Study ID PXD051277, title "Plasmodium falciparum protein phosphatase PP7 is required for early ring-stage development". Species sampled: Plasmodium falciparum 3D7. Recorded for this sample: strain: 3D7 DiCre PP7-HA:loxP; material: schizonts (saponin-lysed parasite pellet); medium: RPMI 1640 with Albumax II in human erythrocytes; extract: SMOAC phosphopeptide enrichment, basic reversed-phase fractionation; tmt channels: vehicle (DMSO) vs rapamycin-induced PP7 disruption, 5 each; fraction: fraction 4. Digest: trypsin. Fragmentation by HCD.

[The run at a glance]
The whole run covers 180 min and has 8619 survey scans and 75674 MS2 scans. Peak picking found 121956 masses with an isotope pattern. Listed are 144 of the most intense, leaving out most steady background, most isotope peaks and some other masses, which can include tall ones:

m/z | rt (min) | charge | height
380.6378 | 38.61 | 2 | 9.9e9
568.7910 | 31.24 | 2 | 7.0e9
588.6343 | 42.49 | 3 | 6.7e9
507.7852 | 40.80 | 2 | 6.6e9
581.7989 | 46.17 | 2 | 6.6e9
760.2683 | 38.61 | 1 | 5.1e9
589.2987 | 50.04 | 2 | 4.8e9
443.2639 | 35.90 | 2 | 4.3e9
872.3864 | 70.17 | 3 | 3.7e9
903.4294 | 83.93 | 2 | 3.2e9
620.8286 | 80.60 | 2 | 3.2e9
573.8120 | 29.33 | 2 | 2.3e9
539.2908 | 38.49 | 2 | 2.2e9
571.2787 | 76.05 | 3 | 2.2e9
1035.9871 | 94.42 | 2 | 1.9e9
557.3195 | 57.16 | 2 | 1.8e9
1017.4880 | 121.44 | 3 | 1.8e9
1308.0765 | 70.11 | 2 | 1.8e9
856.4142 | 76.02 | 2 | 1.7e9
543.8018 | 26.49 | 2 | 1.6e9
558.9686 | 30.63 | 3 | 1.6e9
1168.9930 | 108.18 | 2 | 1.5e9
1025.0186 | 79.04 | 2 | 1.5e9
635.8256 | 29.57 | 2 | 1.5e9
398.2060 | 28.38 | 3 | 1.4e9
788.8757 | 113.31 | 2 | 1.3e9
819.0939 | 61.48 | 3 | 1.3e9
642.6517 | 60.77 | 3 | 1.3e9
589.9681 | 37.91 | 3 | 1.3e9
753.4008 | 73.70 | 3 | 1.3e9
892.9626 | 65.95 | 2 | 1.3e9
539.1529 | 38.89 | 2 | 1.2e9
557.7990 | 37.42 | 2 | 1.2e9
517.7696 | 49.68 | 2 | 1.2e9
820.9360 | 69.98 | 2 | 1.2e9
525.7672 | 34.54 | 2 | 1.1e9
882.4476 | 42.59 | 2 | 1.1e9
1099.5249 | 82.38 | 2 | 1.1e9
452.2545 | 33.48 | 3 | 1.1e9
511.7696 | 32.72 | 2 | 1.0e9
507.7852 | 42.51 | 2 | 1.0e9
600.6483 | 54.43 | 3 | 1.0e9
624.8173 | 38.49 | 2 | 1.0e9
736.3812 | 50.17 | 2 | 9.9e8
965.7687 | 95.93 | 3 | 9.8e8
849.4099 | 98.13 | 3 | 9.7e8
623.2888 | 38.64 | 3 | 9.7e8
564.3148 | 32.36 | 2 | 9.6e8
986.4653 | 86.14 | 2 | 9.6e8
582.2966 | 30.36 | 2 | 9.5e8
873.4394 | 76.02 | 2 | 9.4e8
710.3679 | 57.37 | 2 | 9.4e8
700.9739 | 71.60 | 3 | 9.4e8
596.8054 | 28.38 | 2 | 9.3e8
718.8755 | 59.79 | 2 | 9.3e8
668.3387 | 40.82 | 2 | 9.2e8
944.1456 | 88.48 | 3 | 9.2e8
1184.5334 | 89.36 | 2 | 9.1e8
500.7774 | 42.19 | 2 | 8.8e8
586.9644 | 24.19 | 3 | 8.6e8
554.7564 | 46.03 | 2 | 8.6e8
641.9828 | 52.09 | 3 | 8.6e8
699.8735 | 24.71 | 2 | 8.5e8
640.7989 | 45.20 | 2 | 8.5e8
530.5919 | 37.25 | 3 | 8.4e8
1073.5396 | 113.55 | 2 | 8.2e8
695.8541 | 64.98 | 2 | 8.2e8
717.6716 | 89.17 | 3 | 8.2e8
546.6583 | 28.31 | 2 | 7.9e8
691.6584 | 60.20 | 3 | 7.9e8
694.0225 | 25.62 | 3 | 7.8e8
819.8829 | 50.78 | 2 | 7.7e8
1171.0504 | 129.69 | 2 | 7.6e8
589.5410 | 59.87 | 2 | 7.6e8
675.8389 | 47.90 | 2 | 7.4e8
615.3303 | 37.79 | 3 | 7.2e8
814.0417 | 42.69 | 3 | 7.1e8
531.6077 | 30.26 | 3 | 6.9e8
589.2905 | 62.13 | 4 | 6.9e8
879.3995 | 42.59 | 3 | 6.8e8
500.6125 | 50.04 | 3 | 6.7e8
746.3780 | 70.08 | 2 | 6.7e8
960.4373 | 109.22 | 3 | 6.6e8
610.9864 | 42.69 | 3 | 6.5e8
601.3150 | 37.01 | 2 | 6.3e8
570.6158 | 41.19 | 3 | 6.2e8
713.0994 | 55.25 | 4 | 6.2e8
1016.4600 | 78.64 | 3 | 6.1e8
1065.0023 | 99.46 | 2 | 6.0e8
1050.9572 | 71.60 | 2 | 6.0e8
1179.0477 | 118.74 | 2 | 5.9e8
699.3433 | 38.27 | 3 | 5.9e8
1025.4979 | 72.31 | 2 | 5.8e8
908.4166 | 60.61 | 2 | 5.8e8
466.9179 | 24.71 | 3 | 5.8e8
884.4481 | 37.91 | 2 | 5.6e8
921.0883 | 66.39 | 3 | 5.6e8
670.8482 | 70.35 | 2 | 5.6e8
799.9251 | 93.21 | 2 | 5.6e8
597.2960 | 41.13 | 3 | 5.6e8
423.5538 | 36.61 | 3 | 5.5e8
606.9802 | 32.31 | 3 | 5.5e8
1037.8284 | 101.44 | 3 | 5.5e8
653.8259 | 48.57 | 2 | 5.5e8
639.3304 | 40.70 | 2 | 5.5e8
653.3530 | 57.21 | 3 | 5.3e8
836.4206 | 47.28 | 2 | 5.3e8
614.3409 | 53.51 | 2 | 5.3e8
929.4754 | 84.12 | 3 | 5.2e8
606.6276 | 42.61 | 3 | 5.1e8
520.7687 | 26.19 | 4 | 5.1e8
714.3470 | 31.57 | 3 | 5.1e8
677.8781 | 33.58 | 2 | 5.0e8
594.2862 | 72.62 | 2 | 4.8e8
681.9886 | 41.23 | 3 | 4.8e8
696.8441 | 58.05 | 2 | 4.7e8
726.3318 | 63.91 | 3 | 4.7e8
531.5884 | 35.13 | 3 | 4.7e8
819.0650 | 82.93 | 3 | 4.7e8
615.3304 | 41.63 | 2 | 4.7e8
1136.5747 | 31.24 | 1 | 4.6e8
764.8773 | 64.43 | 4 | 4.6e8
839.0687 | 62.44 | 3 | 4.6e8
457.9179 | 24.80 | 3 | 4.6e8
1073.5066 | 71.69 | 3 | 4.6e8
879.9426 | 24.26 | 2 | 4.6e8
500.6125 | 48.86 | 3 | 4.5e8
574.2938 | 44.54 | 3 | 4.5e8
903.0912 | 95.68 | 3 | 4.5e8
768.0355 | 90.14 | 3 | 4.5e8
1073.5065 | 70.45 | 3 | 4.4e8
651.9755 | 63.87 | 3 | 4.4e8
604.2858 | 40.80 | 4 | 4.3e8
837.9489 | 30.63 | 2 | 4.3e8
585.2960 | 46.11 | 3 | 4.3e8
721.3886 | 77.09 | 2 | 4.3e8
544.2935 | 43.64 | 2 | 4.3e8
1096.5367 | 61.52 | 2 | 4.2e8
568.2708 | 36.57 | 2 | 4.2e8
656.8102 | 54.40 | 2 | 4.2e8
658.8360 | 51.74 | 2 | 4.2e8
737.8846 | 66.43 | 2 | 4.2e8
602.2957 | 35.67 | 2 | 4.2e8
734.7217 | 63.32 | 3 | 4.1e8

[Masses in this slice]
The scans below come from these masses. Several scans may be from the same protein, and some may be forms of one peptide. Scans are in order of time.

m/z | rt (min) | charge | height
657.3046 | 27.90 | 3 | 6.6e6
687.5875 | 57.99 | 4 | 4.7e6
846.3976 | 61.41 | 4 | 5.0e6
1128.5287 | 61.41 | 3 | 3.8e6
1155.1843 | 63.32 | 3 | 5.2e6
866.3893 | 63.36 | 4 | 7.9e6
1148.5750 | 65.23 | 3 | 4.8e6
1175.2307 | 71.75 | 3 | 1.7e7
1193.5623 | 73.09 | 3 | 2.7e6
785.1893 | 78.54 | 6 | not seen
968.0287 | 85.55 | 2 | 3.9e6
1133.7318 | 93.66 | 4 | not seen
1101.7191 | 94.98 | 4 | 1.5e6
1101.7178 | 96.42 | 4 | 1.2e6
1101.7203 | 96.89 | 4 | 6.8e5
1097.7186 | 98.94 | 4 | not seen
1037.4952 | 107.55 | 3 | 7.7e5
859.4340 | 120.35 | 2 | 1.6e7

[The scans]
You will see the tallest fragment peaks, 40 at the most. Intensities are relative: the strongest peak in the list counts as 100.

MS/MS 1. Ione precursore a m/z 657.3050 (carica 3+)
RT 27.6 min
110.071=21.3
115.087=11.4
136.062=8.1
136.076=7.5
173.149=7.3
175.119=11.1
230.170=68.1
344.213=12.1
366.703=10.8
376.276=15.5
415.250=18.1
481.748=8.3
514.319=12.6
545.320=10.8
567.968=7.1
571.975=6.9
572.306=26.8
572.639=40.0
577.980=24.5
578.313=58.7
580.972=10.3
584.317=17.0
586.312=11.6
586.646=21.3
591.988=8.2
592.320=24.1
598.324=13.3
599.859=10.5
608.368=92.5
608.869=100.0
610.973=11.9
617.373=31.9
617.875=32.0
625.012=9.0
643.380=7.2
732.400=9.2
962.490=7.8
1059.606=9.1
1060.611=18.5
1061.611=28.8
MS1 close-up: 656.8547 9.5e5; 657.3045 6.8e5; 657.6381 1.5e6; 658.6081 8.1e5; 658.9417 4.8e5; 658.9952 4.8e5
Marked peaks: nothing assigned
Candidate peptides: none found

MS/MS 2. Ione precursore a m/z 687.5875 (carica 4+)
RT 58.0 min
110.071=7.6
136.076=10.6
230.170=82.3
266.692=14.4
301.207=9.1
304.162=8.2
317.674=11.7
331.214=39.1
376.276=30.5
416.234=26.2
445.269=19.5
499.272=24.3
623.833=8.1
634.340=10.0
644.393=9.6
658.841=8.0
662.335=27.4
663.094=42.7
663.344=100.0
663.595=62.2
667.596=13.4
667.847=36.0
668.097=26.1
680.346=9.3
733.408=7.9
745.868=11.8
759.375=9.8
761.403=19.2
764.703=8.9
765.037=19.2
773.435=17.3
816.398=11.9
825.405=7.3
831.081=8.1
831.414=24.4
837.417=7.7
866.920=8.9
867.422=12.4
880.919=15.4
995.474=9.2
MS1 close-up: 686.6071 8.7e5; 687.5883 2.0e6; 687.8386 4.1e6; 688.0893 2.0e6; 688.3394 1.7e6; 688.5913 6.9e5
Marked peaks: 136.076 = immonium Y, 230.170 = cleaved tag, 266.692 = y2^2, 301.207 = b1, 331.214 = y3^2, 376.276 = y1, 416.234 = b2, 445.269 = y5^2, 499.272 = b3-98, 623.833 = y8^2, 644.393 = y3-17, 662.335 = b4-98, 663.094 = prec-98^4, 663.344 = y14^3, 745.868 = y10^2, 759.375 = b11-98^2, 761.403 = b5-98, 773.435 = y4-17, 816.398 = b12-98^2, 880.919 = b13-98^2
Candidate peptides: {"[+229.1629]-ADT[+79.9663]YVLERDENNEVEERK[+229.1629]": "almost certain, 99%"}

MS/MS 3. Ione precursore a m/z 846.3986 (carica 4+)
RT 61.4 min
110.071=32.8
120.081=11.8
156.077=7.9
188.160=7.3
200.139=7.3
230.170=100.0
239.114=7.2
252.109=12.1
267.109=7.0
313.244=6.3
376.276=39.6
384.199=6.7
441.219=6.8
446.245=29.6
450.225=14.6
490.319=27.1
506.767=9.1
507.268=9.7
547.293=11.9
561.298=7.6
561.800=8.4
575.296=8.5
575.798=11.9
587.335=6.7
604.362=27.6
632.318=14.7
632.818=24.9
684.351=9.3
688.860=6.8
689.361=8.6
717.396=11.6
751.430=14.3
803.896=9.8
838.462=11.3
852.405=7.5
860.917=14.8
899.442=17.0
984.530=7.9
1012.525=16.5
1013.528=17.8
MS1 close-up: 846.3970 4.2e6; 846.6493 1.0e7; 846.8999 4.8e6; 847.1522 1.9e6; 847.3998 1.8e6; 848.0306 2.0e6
Marked peaks: 110.071 = immonium H, 120.081 = immonium F, 230.170 = cleaved tag, 239.114 = int. TH, 252.109 = int. HN, 376.276 = y1, 384.199 = b5-18^2, 441.219 = b6-18^2, 446.245 = b2, 450.225 = b6^2, 490.319 = y2, 506.767 = b7^2, 507.268 = b7^2 M+1, 547.293 = b3, 575.296 = b8^2, 575.798 = b8^2 M+1, 587.335 = y3-17, 604.362 = y3, 632.318 = b9^2, 684.351 = b4, 688.860 = b10^2, 689.361 = b10^2 M+1, 751.430 = y4, 838.462 = y5, 899.442 = b6, 984.530 = a7, 1012.525 = b7, 1013.528 = b7 M+1
Candidate peptides: {"[+229.1629]-TDTHTNIHNINDNIENSS[+79.9663]SQSFNNK[+229.1629]": "less likely, 30%", "[+229.1629]-TDTHTNIHNINDNIENS[+79.9663]SSQSFNNK[+229.1629]": "less likely, 30%", "[+229.1629]-TDTHTNIHNINDNIENSSS[+79.9663]QSFNNK[+229.1629]": "less likely, 30%"}
Localization is not certain.

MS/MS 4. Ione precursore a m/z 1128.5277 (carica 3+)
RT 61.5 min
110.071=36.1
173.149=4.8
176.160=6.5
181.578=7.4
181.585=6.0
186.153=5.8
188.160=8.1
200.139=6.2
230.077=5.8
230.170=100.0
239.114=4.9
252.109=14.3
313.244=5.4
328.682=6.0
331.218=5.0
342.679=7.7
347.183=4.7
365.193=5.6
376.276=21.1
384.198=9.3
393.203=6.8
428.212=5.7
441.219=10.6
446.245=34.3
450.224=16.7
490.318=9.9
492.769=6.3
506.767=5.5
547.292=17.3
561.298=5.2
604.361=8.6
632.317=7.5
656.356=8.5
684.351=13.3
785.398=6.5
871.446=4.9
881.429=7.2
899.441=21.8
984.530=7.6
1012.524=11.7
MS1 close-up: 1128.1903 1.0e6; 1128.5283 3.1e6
Marked peaks: 110.071 = immonium H, 230.077 = int. ND, 230.170 = cleaved tag, 239.114 = int. TH, 252.109 = int. HN, 331.218 = b1, 342.679 = b4^2, 365.193 = int. NIH, 376.276 = y1, 384.198 = b5-18^2, 393.203 = b5^2, 441.219 = b6-18^2, 446.245 = b2, 450.224 = b6^2, 490.318 = y2, 506.767 = b7^2, 547.292 = b3, 604.361 = y3, 632.317 = b9^2, 656.356 = a4, 684.351 = b4, 785.398 = b5, 871.446 = a6, 881.429 = b6-18, 899.441 = b6, 984.530 = a7, 1012.524 = b7
Candidate peptides: {"[+229.1629]-TDTHTNIHNINDNIENSSS[+79.9663]QSFNNK[+229.1629] as its M+1 isotope": "less likely, 25%", "[+229.1629]-TDTHTNIHNINDNIENS[+79.9663]SSQSFNNK[+229.1629] as its M+1 isotope": "less likely, 20%", "[+229.1629]-TDTHTNIHNINDNIENSS[+79.9663]SQSFNNK[+229.1629] as its M+1 isotope": "less likely, 20%", "[+229.1629]-TDTHTNIHNINDNIENSSSQS[+79.9663]FNNK[+229.1629] as its M+1 isotope": "less likely, 20%"}
Localization is not certain.

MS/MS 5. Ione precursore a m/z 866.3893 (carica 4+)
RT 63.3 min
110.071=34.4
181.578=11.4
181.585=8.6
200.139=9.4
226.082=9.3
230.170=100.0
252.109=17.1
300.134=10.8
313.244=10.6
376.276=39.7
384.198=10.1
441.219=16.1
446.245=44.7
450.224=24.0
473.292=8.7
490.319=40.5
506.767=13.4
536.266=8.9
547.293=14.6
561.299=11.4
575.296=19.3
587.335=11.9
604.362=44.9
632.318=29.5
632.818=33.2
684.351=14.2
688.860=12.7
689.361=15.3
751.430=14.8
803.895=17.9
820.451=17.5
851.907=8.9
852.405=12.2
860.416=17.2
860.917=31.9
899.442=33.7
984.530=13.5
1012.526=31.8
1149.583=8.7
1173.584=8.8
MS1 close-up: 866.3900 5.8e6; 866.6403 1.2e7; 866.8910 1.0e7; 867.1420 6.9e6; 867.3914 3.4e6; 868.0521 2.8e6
Marked peaks: 110.071 = immonium H, 230.170 = cleaved tag, 252.109 = int. HN, 376.276 = y1, 384.198 = b5-18^2, 441.219 = b6-18^2, 446.245 = b2, 450.224 = b6^2, 473.292 = y2-17, 490.319 = y2, 506.767 = b7^2, 547.293 = b3, 575.296 = b8^2, 587.335 = y3-17, 604.362 = y3, 632.318 = b9^2, 632.818 = b9^2 M+1, 684.351 = b4, 688.860 = b10^2, 689.361 = b10^2 M+1, 751.430 = y4, 820.451 = y5-98, 851.907 = b13-17^2, 852.405 = b13-17^2 M+1, 860.416 = b13^2, 860.917 = b13^2 M+1, 899.442 = b6, 984.530 = a7, 1012.526 = b7, 1149.583 = b8
Candidate peptides: {"[+229.1629]-TDTHTNIHNINDNIENS[+79.9663]SSQS[+79.9663]FNNK[+229.1629]": "less likely, 35%", "[+229.1629]-TDTHTNIHNINDNIENSS[+79.9663]SQS[+79.9663]FNNK[+229.1629]": "less likely, 30%", "[+229.1629]-TDTHTNIHNINDNIENSSS[+79.9663]QS[+79.9663]FNNK[+229.1629]": "less likely, 25%"}
Localization is not certain.

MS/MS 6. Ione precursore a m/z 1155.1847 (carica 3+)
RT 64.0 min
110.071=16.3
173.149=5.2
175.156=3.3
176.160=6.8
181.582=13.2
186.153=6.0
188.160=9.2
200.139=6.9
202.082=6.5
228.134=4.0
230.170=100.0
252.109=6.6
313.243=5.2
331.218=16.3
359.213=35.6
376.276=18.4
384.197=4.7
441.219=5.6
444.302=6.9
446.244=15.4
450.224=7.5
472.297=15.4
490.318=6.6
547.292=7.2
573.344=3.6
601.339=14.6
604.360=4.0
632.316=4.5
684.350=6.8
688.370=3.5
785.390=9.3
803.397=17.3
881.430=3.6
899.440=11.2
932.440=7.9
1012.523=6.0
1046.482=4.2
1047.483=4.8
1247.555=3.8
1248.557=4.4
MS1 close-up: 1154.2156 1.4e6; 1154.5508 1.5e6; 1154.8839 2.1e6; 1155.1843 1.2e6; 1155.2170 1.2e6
Marked peaks: 110.071 = immonium H, 230.170 = cleaved tag, 331.218 = b1, 376.276 = y1, 384.197 = b5-18^2, 441.219 = b6-18^2, 446.244 = b2, 450.224 = b6^2, 490.318 = y2, 547.292 = b3, 604.360 = y3, 632.316 = b9^2, 684.350 = b4, 803.397 = b12^2, 881.430 = b6-18, 899.440 = b6, 1012.523 = b7, 1046.482 = y6, 1047.483 = y6 M+1
Candidate peptides: {"[+229.1629]-TDTHTNIHNINDNIENSSS[+79.9663]QS[+79.9663]FNNK[+229.1629] as its M+1 isotope": "less likely, 25%", "[+229.1629]-TDTHTNIHNINDNIENS[+79.9663]SSQS[+79.9663]FNNK[+229.1629] as its M+1 isotope": "less likely, 20%", "[+229.1629]-TDTHTNIHNINDNIENSS[+79.9663]SQS[+79.9663]FNNK[+229.1629] as its M+1 isotope": "less likely, 15%", "[+229.1629]-TDTHTNIHNINDNIENSS[+79.9663]S[+79.9663]QSFNNK[+229.1629] as its M+1 isotope": "less likely, 15%"}
Localization is not certain.

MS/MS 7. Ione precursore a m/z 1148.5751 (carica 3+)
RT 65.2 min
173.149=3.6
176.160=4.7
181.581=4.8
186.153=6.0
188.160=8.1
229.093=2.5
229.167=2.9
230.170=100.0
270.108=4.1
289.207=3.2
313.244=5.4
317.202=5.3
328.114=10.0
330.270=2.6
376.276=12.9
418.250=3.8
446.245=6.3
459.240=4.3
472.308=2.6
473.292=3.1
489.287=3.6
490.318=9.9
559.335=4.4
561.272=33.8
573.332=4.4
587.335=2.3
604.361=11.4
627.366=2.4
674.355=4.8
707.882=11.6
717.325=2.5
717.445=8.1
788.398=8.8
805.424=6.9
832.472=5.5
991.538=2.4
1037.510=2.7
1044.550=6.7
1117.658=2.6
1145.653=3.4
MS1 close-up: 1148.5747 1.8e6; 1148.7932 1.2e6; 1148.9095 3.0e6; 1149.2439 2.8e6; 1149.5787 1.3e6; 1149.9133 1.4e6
Marked peaks: 229.093 = int. NN, 230.170 = cleaved tag, 270.108 = int. PGD, 289.207 = a1, 317.202 = b1, 328.114 = int. PDD, 376.276 = y1, 418.250 = a2, 446.245 = b2, 472.308 = y2-18, 473.292 = y2-17, 490.318 = y2, 561.272 = b3, 573.332 = b6^2, 587.335 = y3-17, 604.361 = y3, 627.366 = int. K[+229.1629]PGD, 674.355 = b4, 707.882 = b9^2, 717.445 = y4, 788.398 = b5, 832.472 = y5, 1044.550 = y7, 1117.658 = a6, 1145.653 = b6
Candidate peptides: {"[+229.1629]-SEDINK[+229.1629]PGDINNSDDVNNPDDINNK[+229.1629]": "almost certain, 99%"}

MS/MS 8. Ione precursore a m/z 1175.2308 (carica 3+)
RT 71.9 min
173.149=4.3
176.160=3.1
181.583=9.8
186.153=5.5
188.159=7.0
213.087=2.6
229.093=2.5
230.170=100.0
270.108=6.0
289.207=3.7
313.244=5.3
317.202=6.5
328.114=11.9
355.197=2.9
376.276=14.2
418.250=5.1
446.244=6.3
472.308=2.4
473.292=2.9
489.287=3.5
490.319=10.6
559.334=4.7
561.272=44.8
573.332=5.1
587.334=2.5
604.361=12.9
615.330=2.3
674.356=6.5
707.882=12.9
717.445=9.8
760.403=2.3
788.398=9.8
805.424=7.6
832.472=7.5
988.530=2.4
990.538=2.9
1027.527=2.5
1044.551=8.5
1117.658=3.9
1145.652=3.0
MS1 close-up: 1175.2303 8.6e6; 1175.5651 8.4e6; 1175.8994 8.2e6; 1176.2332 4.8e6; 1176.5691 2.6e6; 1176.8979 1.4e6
Against scan 7, this peptide measures about 79.97 Da heavier. The peaks in common include scan 7's b6^2, b9^2, y1, y2, y3, y4, y5 and y7.
Marked peaks: 213.087 = int. PD, 229.093 = int. NN, 230.170 = cleaved tag, 270.108 = int. PGD, 289.207 = a1, 317.202 = b1, 328.114 = int. PDD, 376.276 = y1, 418.250 = a2, 446.244 = b2, 472.308 = y2-18, 473.292 = y2-17, 490.319 = y2, 561.272 = b3, 573.332 = b6^2, 587.334 = y3-17, 604.361 = y3, 674.356 = b4, 707.882 = b9^2, 717.445 = y4, 760.403 = a5, 788.398 = b5, 832.472 = y5, 1027.527 = y7-17, 1044.551 = y7, 1117.658 = a6, 1145.652 = b6
Candidate peptides: {"[+229.1629]-SEDINK[+229.1629]PGDINNS[+79.9663]DDVNNPDDINNK[+229.1629]": "almost certain, 99%"}

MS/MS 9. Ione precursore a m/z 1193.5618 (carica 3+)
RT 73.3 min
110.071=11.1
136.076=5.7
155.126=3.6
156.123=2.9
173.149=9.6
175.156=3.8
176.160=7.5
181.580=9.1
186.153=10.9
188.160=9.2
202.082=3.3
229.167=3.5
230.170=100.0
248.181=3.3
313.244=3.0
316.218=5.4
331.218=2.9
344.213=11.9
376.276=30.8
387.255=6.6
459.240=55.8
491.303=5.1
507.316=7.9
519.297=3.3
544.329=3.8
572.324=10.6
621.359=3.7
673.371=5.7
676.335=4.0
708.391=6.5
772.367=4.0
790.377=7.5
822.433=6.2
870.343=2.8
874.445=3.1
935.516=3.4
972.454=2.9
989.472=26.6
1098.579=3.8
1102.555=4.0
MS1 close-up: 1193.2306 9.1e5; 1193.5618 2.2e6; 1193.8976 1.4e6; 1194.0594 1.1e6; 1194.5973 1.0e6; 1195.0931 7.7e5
Marked peaks: nothing assigned
Candidate peptides: no reliable match

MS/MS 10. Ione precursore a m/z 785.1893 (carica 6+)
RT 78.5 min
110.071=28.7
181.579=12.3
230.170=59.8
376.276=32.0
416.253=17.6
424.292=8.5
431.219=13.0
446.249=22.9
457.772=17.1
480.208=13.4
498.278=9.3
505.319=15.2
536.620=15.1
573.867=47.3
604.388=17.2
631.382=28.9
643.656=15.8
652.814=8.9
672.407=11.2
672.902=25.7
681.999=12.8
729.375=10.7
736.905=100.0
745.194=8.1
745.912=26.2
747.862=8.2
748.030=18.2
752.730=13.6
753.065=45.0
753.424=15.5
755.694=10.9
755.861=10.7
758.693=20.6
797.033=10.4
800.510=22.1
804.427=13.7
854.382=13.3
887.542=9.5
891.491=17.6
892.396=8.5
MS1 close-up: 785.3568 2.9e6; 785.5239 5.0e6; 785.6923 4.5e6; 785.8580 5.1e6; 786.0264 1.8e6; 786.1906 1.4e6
Marked peaks: nothing assigned
Candidate peptides: unknown

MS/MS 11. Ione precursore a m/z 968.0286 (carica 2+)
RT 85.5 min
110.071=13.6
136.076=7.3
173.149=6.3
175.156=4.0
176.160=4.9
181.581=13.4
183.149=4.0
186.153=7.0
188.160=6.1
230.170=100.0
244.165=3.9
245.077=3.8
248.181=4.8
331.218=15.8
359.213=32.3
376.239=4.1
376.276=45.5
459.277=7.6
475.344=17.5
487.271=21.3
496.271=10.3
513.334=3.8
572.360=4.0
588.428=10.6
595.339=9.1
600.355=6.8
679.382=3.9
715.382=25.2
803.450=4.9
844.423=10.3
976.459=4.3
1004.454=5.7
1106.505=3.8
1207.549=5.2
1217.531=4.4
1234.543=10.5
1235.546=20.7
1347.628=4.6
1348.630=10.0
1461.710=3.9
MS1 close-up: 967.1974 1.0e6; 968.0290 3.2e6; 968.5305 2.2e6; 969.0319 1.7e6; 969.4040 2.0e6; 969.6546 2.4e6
Marked peaks: 230.170 = cleaved tag, 245.077 = int. DE, 331.218 = a1, 359.213 = b1, 376.276 = y1, 459.277 = a2, 475.344 = y2, 487.271 = b2, 572.360 = a3, 588.428 = y3, 600.355 = b3, 715.382 = b4, 844.423 = b5, 976.459 = a6, 1004.454 = b6, 1234.543 = b8, 1347.628 = b9
Candidate peptides: {"[+229.1629]-EQLDEC[+57.0215]TEIIVK[+229.1629]": "almost certain, 99%"}

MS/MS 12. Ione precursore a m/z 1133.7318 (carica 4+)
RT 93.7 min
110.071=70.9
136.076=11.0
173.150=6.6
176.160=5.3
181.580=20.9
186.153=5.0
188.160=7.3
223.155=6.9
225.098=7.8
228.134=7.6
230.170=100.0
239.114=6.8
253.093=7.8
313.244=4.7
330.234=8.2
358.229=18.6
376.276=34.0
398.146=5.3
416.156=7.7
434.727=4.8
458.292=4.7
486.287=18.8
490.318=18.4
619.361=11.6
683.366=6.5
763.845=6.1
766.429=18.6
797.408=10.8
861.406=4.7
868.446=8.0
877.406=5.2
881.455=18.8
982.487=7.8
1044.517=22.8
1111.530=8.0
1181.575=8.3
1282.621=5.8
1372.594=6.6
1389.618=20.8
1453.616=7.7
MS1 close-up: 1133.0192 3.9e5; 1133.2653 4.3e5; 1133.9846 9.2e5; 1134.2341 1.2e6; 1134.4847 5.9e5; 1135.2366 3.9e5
Marked peaks: 110.071 = immonium H, 136.076 = immonium Y, 225.098 = int. DH-28, 228.134 = int. IN, 230.170 = cleaved tag, 239.114 = int. TH, 253.093 = int. DH, 330.234 = a1, 358.229 = b1, 376.276 = y1, 416.156 = int. YDH, 458.292 = a2, 486.287 = b2, 490.318 = y2, 619.361 = y3, 683.366 = b4-64, 766.429 = y4, 797.408 = b5-64, 861.406 = b5, 868.446 = b6-64, 881.455 = y5, 982.487 = b7-64, 1044.517 = y6, 1111.530 = b8-64, 1181.575 = y7, 1282.621 = y8, 1389.618 = b10-64, 1453.616 = b10
Candidate peptides: {"[+229.1629]-QQM[+15.9949]NNANEYDHININYDS[+79.9663]NDEC[+57.0215]LETHYDFENK[+229.1629]": "about even, 60%", "[+229.1629]-QQM[+15.9949]NNANEYDHININY[+79.9663]DSNDEC[+57.0215]LETHYDFENK[+229.1629]": "less likely, 25%"}
Localization is not certain.

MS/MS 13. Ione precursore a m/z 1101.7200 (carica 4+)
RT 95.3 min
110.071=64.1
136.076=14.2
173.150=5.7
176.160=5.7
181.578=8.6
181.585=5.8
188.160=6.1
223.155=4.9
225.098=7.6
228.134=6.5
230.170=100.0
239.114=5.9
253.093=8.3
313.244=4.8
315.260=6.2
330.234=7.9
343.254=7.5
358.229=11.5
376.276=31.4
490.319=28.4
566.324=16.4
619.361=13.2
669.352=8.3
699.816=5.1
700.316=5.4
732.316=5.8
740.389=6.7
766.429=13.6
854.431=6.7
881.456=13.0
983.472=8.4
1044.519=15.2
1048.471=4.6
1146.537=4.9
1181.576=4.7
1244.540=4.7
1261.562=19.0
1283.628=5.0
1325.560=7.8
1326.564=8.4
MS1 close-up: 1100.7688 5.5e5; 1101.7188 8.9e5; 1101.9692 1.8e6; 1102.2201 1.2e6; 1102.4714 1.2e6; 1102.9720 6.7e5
Marked peaks: 110.071 = immonium H, 136.076 = immonium Y, 225.098 = int. DH-28, 228.134 = int. IN, 230.170 = cleaved tag, 239.114 = int. TH, 253.093 = int. DH, 330.234 = a1, 358.229 = b1, 376.276 = y1, 490.319 = y2, 619.361 = y3, 669.352 = b4-64, 740.389 = b5-64, 766.429 = y4, 854.431 = b6-64, 881.456 = y5, 983.472 = b7-64, 1044.519 = y6, 1146.537 = b8-64, 1181.576 = y7, 1261.562 = b9-64, 1325.560 = b9, 1326.564 = b9 M+1
Candidate peptides: {"[+229.1629]-QM[+15.9949]NNANEYDHININYDS[+79.9663]NDEC[+57.0215]LETHYDFENK[+229.1629]": "about even, 45%", "[+229.1629]-QM[+15.9949]NNANEYDHININYDSNDEC[+57.0215]LET[+79.9663]HYDFENK[+229.1629]": "less likely, 20%", "[+229.1629]-QM[+15.9949]NNANEYDHININY[+79.9663]DSNDEC[+57.0215]LETHYDFENK[+229.1629]": "less likely, 20%"}
Localization is not certain.

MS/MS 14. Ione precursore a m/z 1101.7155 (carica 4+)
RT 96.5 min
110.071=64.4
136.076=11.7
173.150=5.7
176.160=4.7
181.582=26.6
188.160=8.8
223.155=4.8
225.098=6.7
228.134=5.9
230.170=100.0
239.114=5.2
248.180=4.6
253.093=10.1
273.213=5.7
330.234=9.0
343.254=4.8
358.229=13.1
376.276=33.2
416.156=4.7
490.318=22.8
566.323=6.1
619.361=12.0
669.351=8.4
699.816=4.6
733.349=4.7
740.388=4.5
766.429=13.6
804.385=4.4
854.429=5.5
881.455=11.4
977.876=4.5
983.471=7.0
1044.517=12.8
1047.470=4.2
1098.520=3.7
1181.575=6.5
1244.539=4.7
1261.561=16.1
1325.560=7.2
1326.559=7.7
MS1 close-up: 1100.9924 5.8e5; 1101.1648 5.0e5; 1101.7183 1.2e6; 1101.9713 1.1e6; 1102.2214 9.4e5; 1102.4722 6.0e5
Marked peaks: 110.071 = immonium H, 136.076 = immonium Y, 225.098 = int. DH-28, 228.134 = int. IN, 230.170 = cleaved tag, 239.114 = int. TH, 253.093 = int. DH, 330.234 = a1, 358.229 = b1, 376.276 = y1, 416.156 = int. YDH, 490.318 = y2, 619.361 = y3, 669.351 = b4-64, 733.349 = b4, 740.388 = b5-64, 766.429 = y4, 804.385 = b5, 854.429 = b6-64, 881.455 = y5, 983.471 = b7-64, 1044.517 = y6, 1047.470 = b7, 1181.575 = y7, 1261.561 = b9-64, 1325.560 = b9, 1326.559 = b9 M+1
Candidate peptides: {"[+229.1629]-QM[+15.9949]NNANEYDHININYDS[+79.9663]NDEC[+57.0215]LETHYDFENK[+229.1629]": "about even, 45%", "[+229.1629]-QM[+15.9949]NNANEYDHININYDSNDEC[+57.0215]LET[+79.9663]HYDFENK[+229.1629]": "less likely, 20%", "[+229.1629]-QM[+15.9949]NNANEYDHININY[+79.9663]DSNDEC[+57.0215]LETHYDFENK[+229.1629]": "less likely, 20%"}
Localization is not certain.

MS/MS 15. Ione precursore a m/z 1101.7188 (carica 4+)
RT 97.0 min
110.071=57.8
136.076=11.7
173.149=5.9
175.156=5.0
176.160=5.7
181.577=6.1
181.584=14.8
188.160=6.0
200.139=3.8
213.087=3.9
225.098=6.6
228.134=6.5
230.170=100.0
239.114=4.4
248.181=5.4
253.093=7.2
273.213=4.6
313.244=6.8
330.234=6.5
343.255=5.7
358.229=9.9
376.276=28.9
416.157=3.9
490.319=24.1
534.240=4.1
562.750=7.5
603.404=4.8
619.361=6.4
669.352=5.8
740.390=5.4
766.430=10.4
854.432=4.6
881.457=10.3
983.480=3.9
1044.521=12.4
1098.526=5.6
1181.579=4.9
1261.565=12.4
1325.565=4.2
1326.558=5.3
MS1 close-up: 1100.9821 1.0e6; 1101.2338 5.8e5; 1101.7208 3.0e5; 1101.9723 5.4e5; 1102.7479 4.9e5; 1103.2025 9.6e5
Marked peaks: 110.071 = immonium H, 136.076 = immonium Y, 200.139 = int. IN-28, 225.098 = int. DH-28, 228.134 = int. IN, 230.170 = cleaved tag, 239.114 = int. TH, 253.093 = int. DH, 330.234 = a1, 358.229 = b1, 376.276 = y1, 416.157 = int. YDH, 490.319 = y2, 619.361 = y3, 669.352 = b4-64, 740.390 = b5-64, 766.430 = y4, 854.432 = b6-64, 881.457 = y5, 983.480 = b7-64, 1044.521 = y6, 1181.579 = y7, 1261.565 = b9-64, 1325.565 = b9, 1326.558 = b9 M+1
Candidate peptides: {"[+229.1629]-QM[+15.9949]NNANEYDHININYDS[+79.9663]NDEC[+57.0215]LETHYDFENK[+229.1629]": "about even, 45%", "[+229.1629]-QM[+15.9949]NNANEYDHININY[+79.9663]DSNDEC[+57.0215]LETHYDFENK[+229.1629]": "less likely, 25%", "[+229.1629]-QM[+15.9949]NNANEYDHININYDSNDEC[+57.0215]LET[+79.9663]HYDFENK[+229.1629]": "less likely, 20%"}
Localization is not certain.

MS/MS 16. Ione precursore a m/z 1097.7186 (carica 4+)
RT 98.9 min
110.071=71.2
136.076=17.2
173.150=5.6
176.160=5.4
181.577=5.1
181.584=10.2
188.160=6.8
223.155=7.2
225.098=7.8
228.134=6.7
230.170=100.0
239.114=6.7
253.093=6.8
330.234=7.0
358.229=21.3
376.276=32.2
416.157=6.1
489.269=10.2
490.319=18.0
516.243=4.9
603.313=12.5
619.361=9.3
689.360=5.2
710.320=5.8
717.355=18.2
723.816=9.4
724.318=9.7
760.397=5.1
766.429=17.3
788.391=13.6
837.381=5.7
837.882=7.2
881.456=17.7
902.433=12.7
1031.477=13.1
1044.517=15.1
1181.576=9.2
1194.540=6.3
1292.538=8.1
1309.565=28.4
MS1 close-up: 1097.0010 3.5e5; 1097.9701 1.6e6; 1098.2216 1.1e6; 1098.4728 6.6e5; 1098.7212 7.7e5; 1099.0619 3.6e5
Marked peaks: 110.071 = immonium H, 136.076 = immonium Y, 225.098 = int. DH-28, 228.134 = int. IN, 230.170 = cleaved tag, 239.114 = int. TH, 253.093 = int. DH, 330.234 = a1, 358.229 = b1, 376.276 = y1, 416.157 = int. YDH, 489.269 = b2, 490.319 = y2, 603.313 = b3, 619.361 = y3, 689.360 = a4, 717.355 = b4, 723.816 = b10^2, 724.318 = b10^2 M+1, 760.397 = a5, 766.429 = y4, 788.391 = b5, 837.381 = b12^2, 837.882 = b12^2 M+1, 881.456 = y5, 902.433 = b6, 1031.477 = b7, 1044.517 = y6, 1181.576 = y7, 1194.540 = b8, 1292.538 = b9-17, 1309.565 = b9
Candidate peptides: {"[+229.1629]-QMNNANEYDHININYDS[+79.9663]NDEC[+57.0215]LETHYDFENK[+229.1629]": "about even, 50%", "[+229.1629]-QMNNANEYDHININY[+79.9663]DSNDEC[+57.0215]LETHYDFENK[+229.1629]": "less likely, 25%", "[+229.1629]-QMNNANEYDHININYDSNDEC[+57.0215]LET[+79.9663]HYDFENK[+229.1629]": "less likely, 20%"}
Localization is not certain.

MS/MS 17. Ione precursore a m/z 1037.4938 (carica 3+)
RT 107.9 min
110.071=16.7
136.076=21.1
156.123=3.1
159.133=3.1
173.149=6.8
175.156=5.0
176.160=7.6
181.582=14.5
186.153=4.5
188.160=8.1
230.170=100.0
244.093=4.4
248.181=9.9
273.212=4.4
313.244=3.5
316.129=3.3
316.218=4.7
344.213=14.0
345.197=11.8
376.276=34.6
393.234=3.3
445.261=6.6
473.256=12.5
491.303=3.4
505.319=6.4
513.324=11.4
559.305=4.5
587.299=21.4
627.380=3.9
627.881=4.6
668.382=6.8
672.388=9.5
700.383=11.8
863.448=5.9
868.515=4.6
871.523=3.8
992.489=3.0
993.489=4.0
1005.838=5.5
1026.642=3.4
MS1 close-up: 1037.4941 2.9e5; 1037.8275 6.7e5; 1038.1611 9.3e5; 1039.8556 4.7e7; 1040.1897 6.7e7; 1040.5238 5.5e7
Marked peaks: nothing assigned
Candidate peptides: no confident match

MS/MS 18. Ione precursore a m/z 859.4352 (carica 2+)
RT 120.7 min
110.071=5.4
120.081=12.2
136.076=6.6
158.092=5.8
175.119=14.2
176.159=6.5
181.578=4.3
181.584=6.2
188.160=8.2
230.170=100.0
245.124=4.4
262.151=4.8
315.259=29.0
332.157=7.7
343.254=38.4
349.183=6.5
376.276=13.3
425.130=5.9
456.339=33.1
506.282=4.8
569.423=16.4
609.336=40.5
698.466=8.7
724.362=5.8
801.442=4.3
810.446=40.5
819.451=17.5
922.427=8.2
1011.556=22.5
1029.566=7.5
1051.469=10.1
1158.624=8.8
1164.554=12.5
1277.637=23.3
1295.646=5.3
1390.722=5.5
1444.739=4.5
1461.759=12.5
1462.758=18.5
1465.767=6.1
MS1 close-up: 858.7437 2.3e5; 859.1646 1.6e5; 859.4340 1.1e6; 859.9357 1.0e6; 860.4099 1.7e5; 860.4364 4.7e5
Marked peaks: 120.081 = immonium F, 158.092 = y1-17, 175.119 = y1, 230.170 = cleaved tag, 245.124 = y2-17, 262.151 = y2, 315.259 = a1, 332.157 = y3-17, 343.254 = b1, 349.183 = y3, 456.339 = b2, 569.423 = b3, 609.336 = y5, 698.466 = b4, 724.362 = y6, 810.446 = prec-98^2, 922.427 = y8-98, 1011.556 = b7-98, 1051.469 = y9-98, 1158.624 = b8-98, 1164.554 = y10-98, 1277.637 = y11-98
Candidate peptides: {"[+229.1629]-ILIES[+79.9663]EDFISSR": "almost certain, 99%"}

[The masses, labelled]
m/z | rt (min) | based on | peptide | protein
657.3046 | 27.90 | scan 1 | not assigned | -
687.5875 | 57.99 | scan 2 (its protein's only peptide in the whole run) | [+229.1629]-ADT[+79.9663]YVLERDENNEVEERK[+229.1629] | U5 small nuclear ribonucleoprotein 40 kDa protein, putative (C0H4X1) (rests on one peptide)
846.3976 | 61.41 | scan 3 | [+229.1629]-TDTHTNIHNINDNIENSS[+79.9663]SQSFNNK[+229.1629] (site uncertain) | Protein CAF40, putative (Q8I427)
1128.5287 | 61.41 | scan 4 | [+229.1629]-TDTHTNIHNINDNIENSSS[+79.9663]QSFNNK[+229.1629] as its M+1 isotope (site uncertain) | Protein CAF40, putative (Q8I427)
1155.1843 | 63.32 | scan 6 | [+229.1629]-TDTHTNIHNINDNIENSSS[+79.9663]QS[+79.9663]FNNK[+229.1629] as its M+1 isotope (only a guess) | Protein CAF40, putative (Q8I427), if the peptide is right
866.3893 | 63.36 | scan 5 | [+229.1629]-TDTHTNIHNINDNIENS[+79.9663]SSQS[+79.9663]FNNK[+229.1629] (site uncertain) | Protein CAF40, putative (Q8I427)
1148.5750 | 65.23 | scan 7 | [+229.1629]-SEDINK[+229.1629]PGDINNSDDVNNPDDINNK[+229.1629] | Protein CAF40, putative (Q8I427)
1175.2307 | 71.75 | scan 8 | [+229.1629]-SEDINK[+229.1629]PGDINNS[+79.9663]DDVNNPDDINNK[+229.1629] | Protein CAF40, putative (Q8I427)
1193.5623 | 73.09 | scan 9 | not assigned | -
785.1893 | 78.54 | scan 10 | not assigned | -
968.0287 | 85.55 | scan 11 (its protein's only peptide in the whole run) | [+229.1629]-EQLDEC[+57.0215]TEIIVK[+229.1629] | OAT (rests on one peptide)
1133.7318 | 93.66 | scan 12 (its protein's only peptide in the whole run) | [+229.1629]-QQM[+15.9949]NNANEYDHININYDS[+79.9663]NDEC[+57.0215]LETHYDFENK[+229.1629] (uncertain) | SNARE associated Golgi protein, putative (Q8ID52), if the peptide is right (rests on one peptide)
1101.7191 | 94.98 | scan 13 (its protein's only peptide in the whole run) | [+229.1629]-QM[+15.9949]NNANEYDHININYDS[+79.9663]NDEC[+57.0215]LETHYDFENK[+229.1629] (site uncertain) | SNARE associated Golgi protein, putative (Q8ID52) (rests on one peptide)
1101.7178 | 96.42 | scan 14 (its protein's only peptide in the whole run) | [+229.1629]-QM[+15.9949]NNANEYDHININYDS[+79.9663]NDEC[+57.0215]LETHYDFENK[+229.1629] (site uncertain) | SNARE associated Golgi protein, putative (Q8ID52) (rests on one peptide)
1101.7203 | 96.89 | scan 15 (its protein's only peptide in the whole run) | [+229.1629]-QM[+15.9949]NNANEYDHININYDS[+79.9663]NDEC[+57.0215]LETHYDFENK[+229.1629] (site uncertain) | SNARE associated Golgi protein, putative (Q8ID52) (rests on one peptide)
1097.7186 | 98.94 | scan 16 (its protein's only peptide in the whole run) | [+229.1629]-QMNNANEYDHININYDS[+79.9663]NDEC[+57.0215]LETHYDFENK[+229.1629] (site uncertain) | SNARE associated Golgi protein, putative (Q8ID52) (rests on one peptide)
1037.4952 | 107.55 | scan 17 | not assigned | -
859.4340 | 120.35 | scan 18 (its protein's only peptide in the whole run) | [+229.1629]-ILIES[+79.9663]EDFISSR | SNARE associated Golgi protein, putative (Q8ID52) (rests on one peptide)

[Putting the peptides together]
- Scans 3, 4, 5, 7 and 8: 2 peptides of Protein CAF40, putative (PF3D7_0507600, Q8I427). These scans cover residues 76-100 and 550-574 of its 652 residues. Scan 6 may belong here too.
- Scans 13, 14, 15, 16 and 18: 2 peptides of SNARE associated Golgi protein, putative (PF3D7_1365700, Q8ID52). These scans cover residues 102-132 and 143-154 of its 408 residues. Scan 12 may belong here too.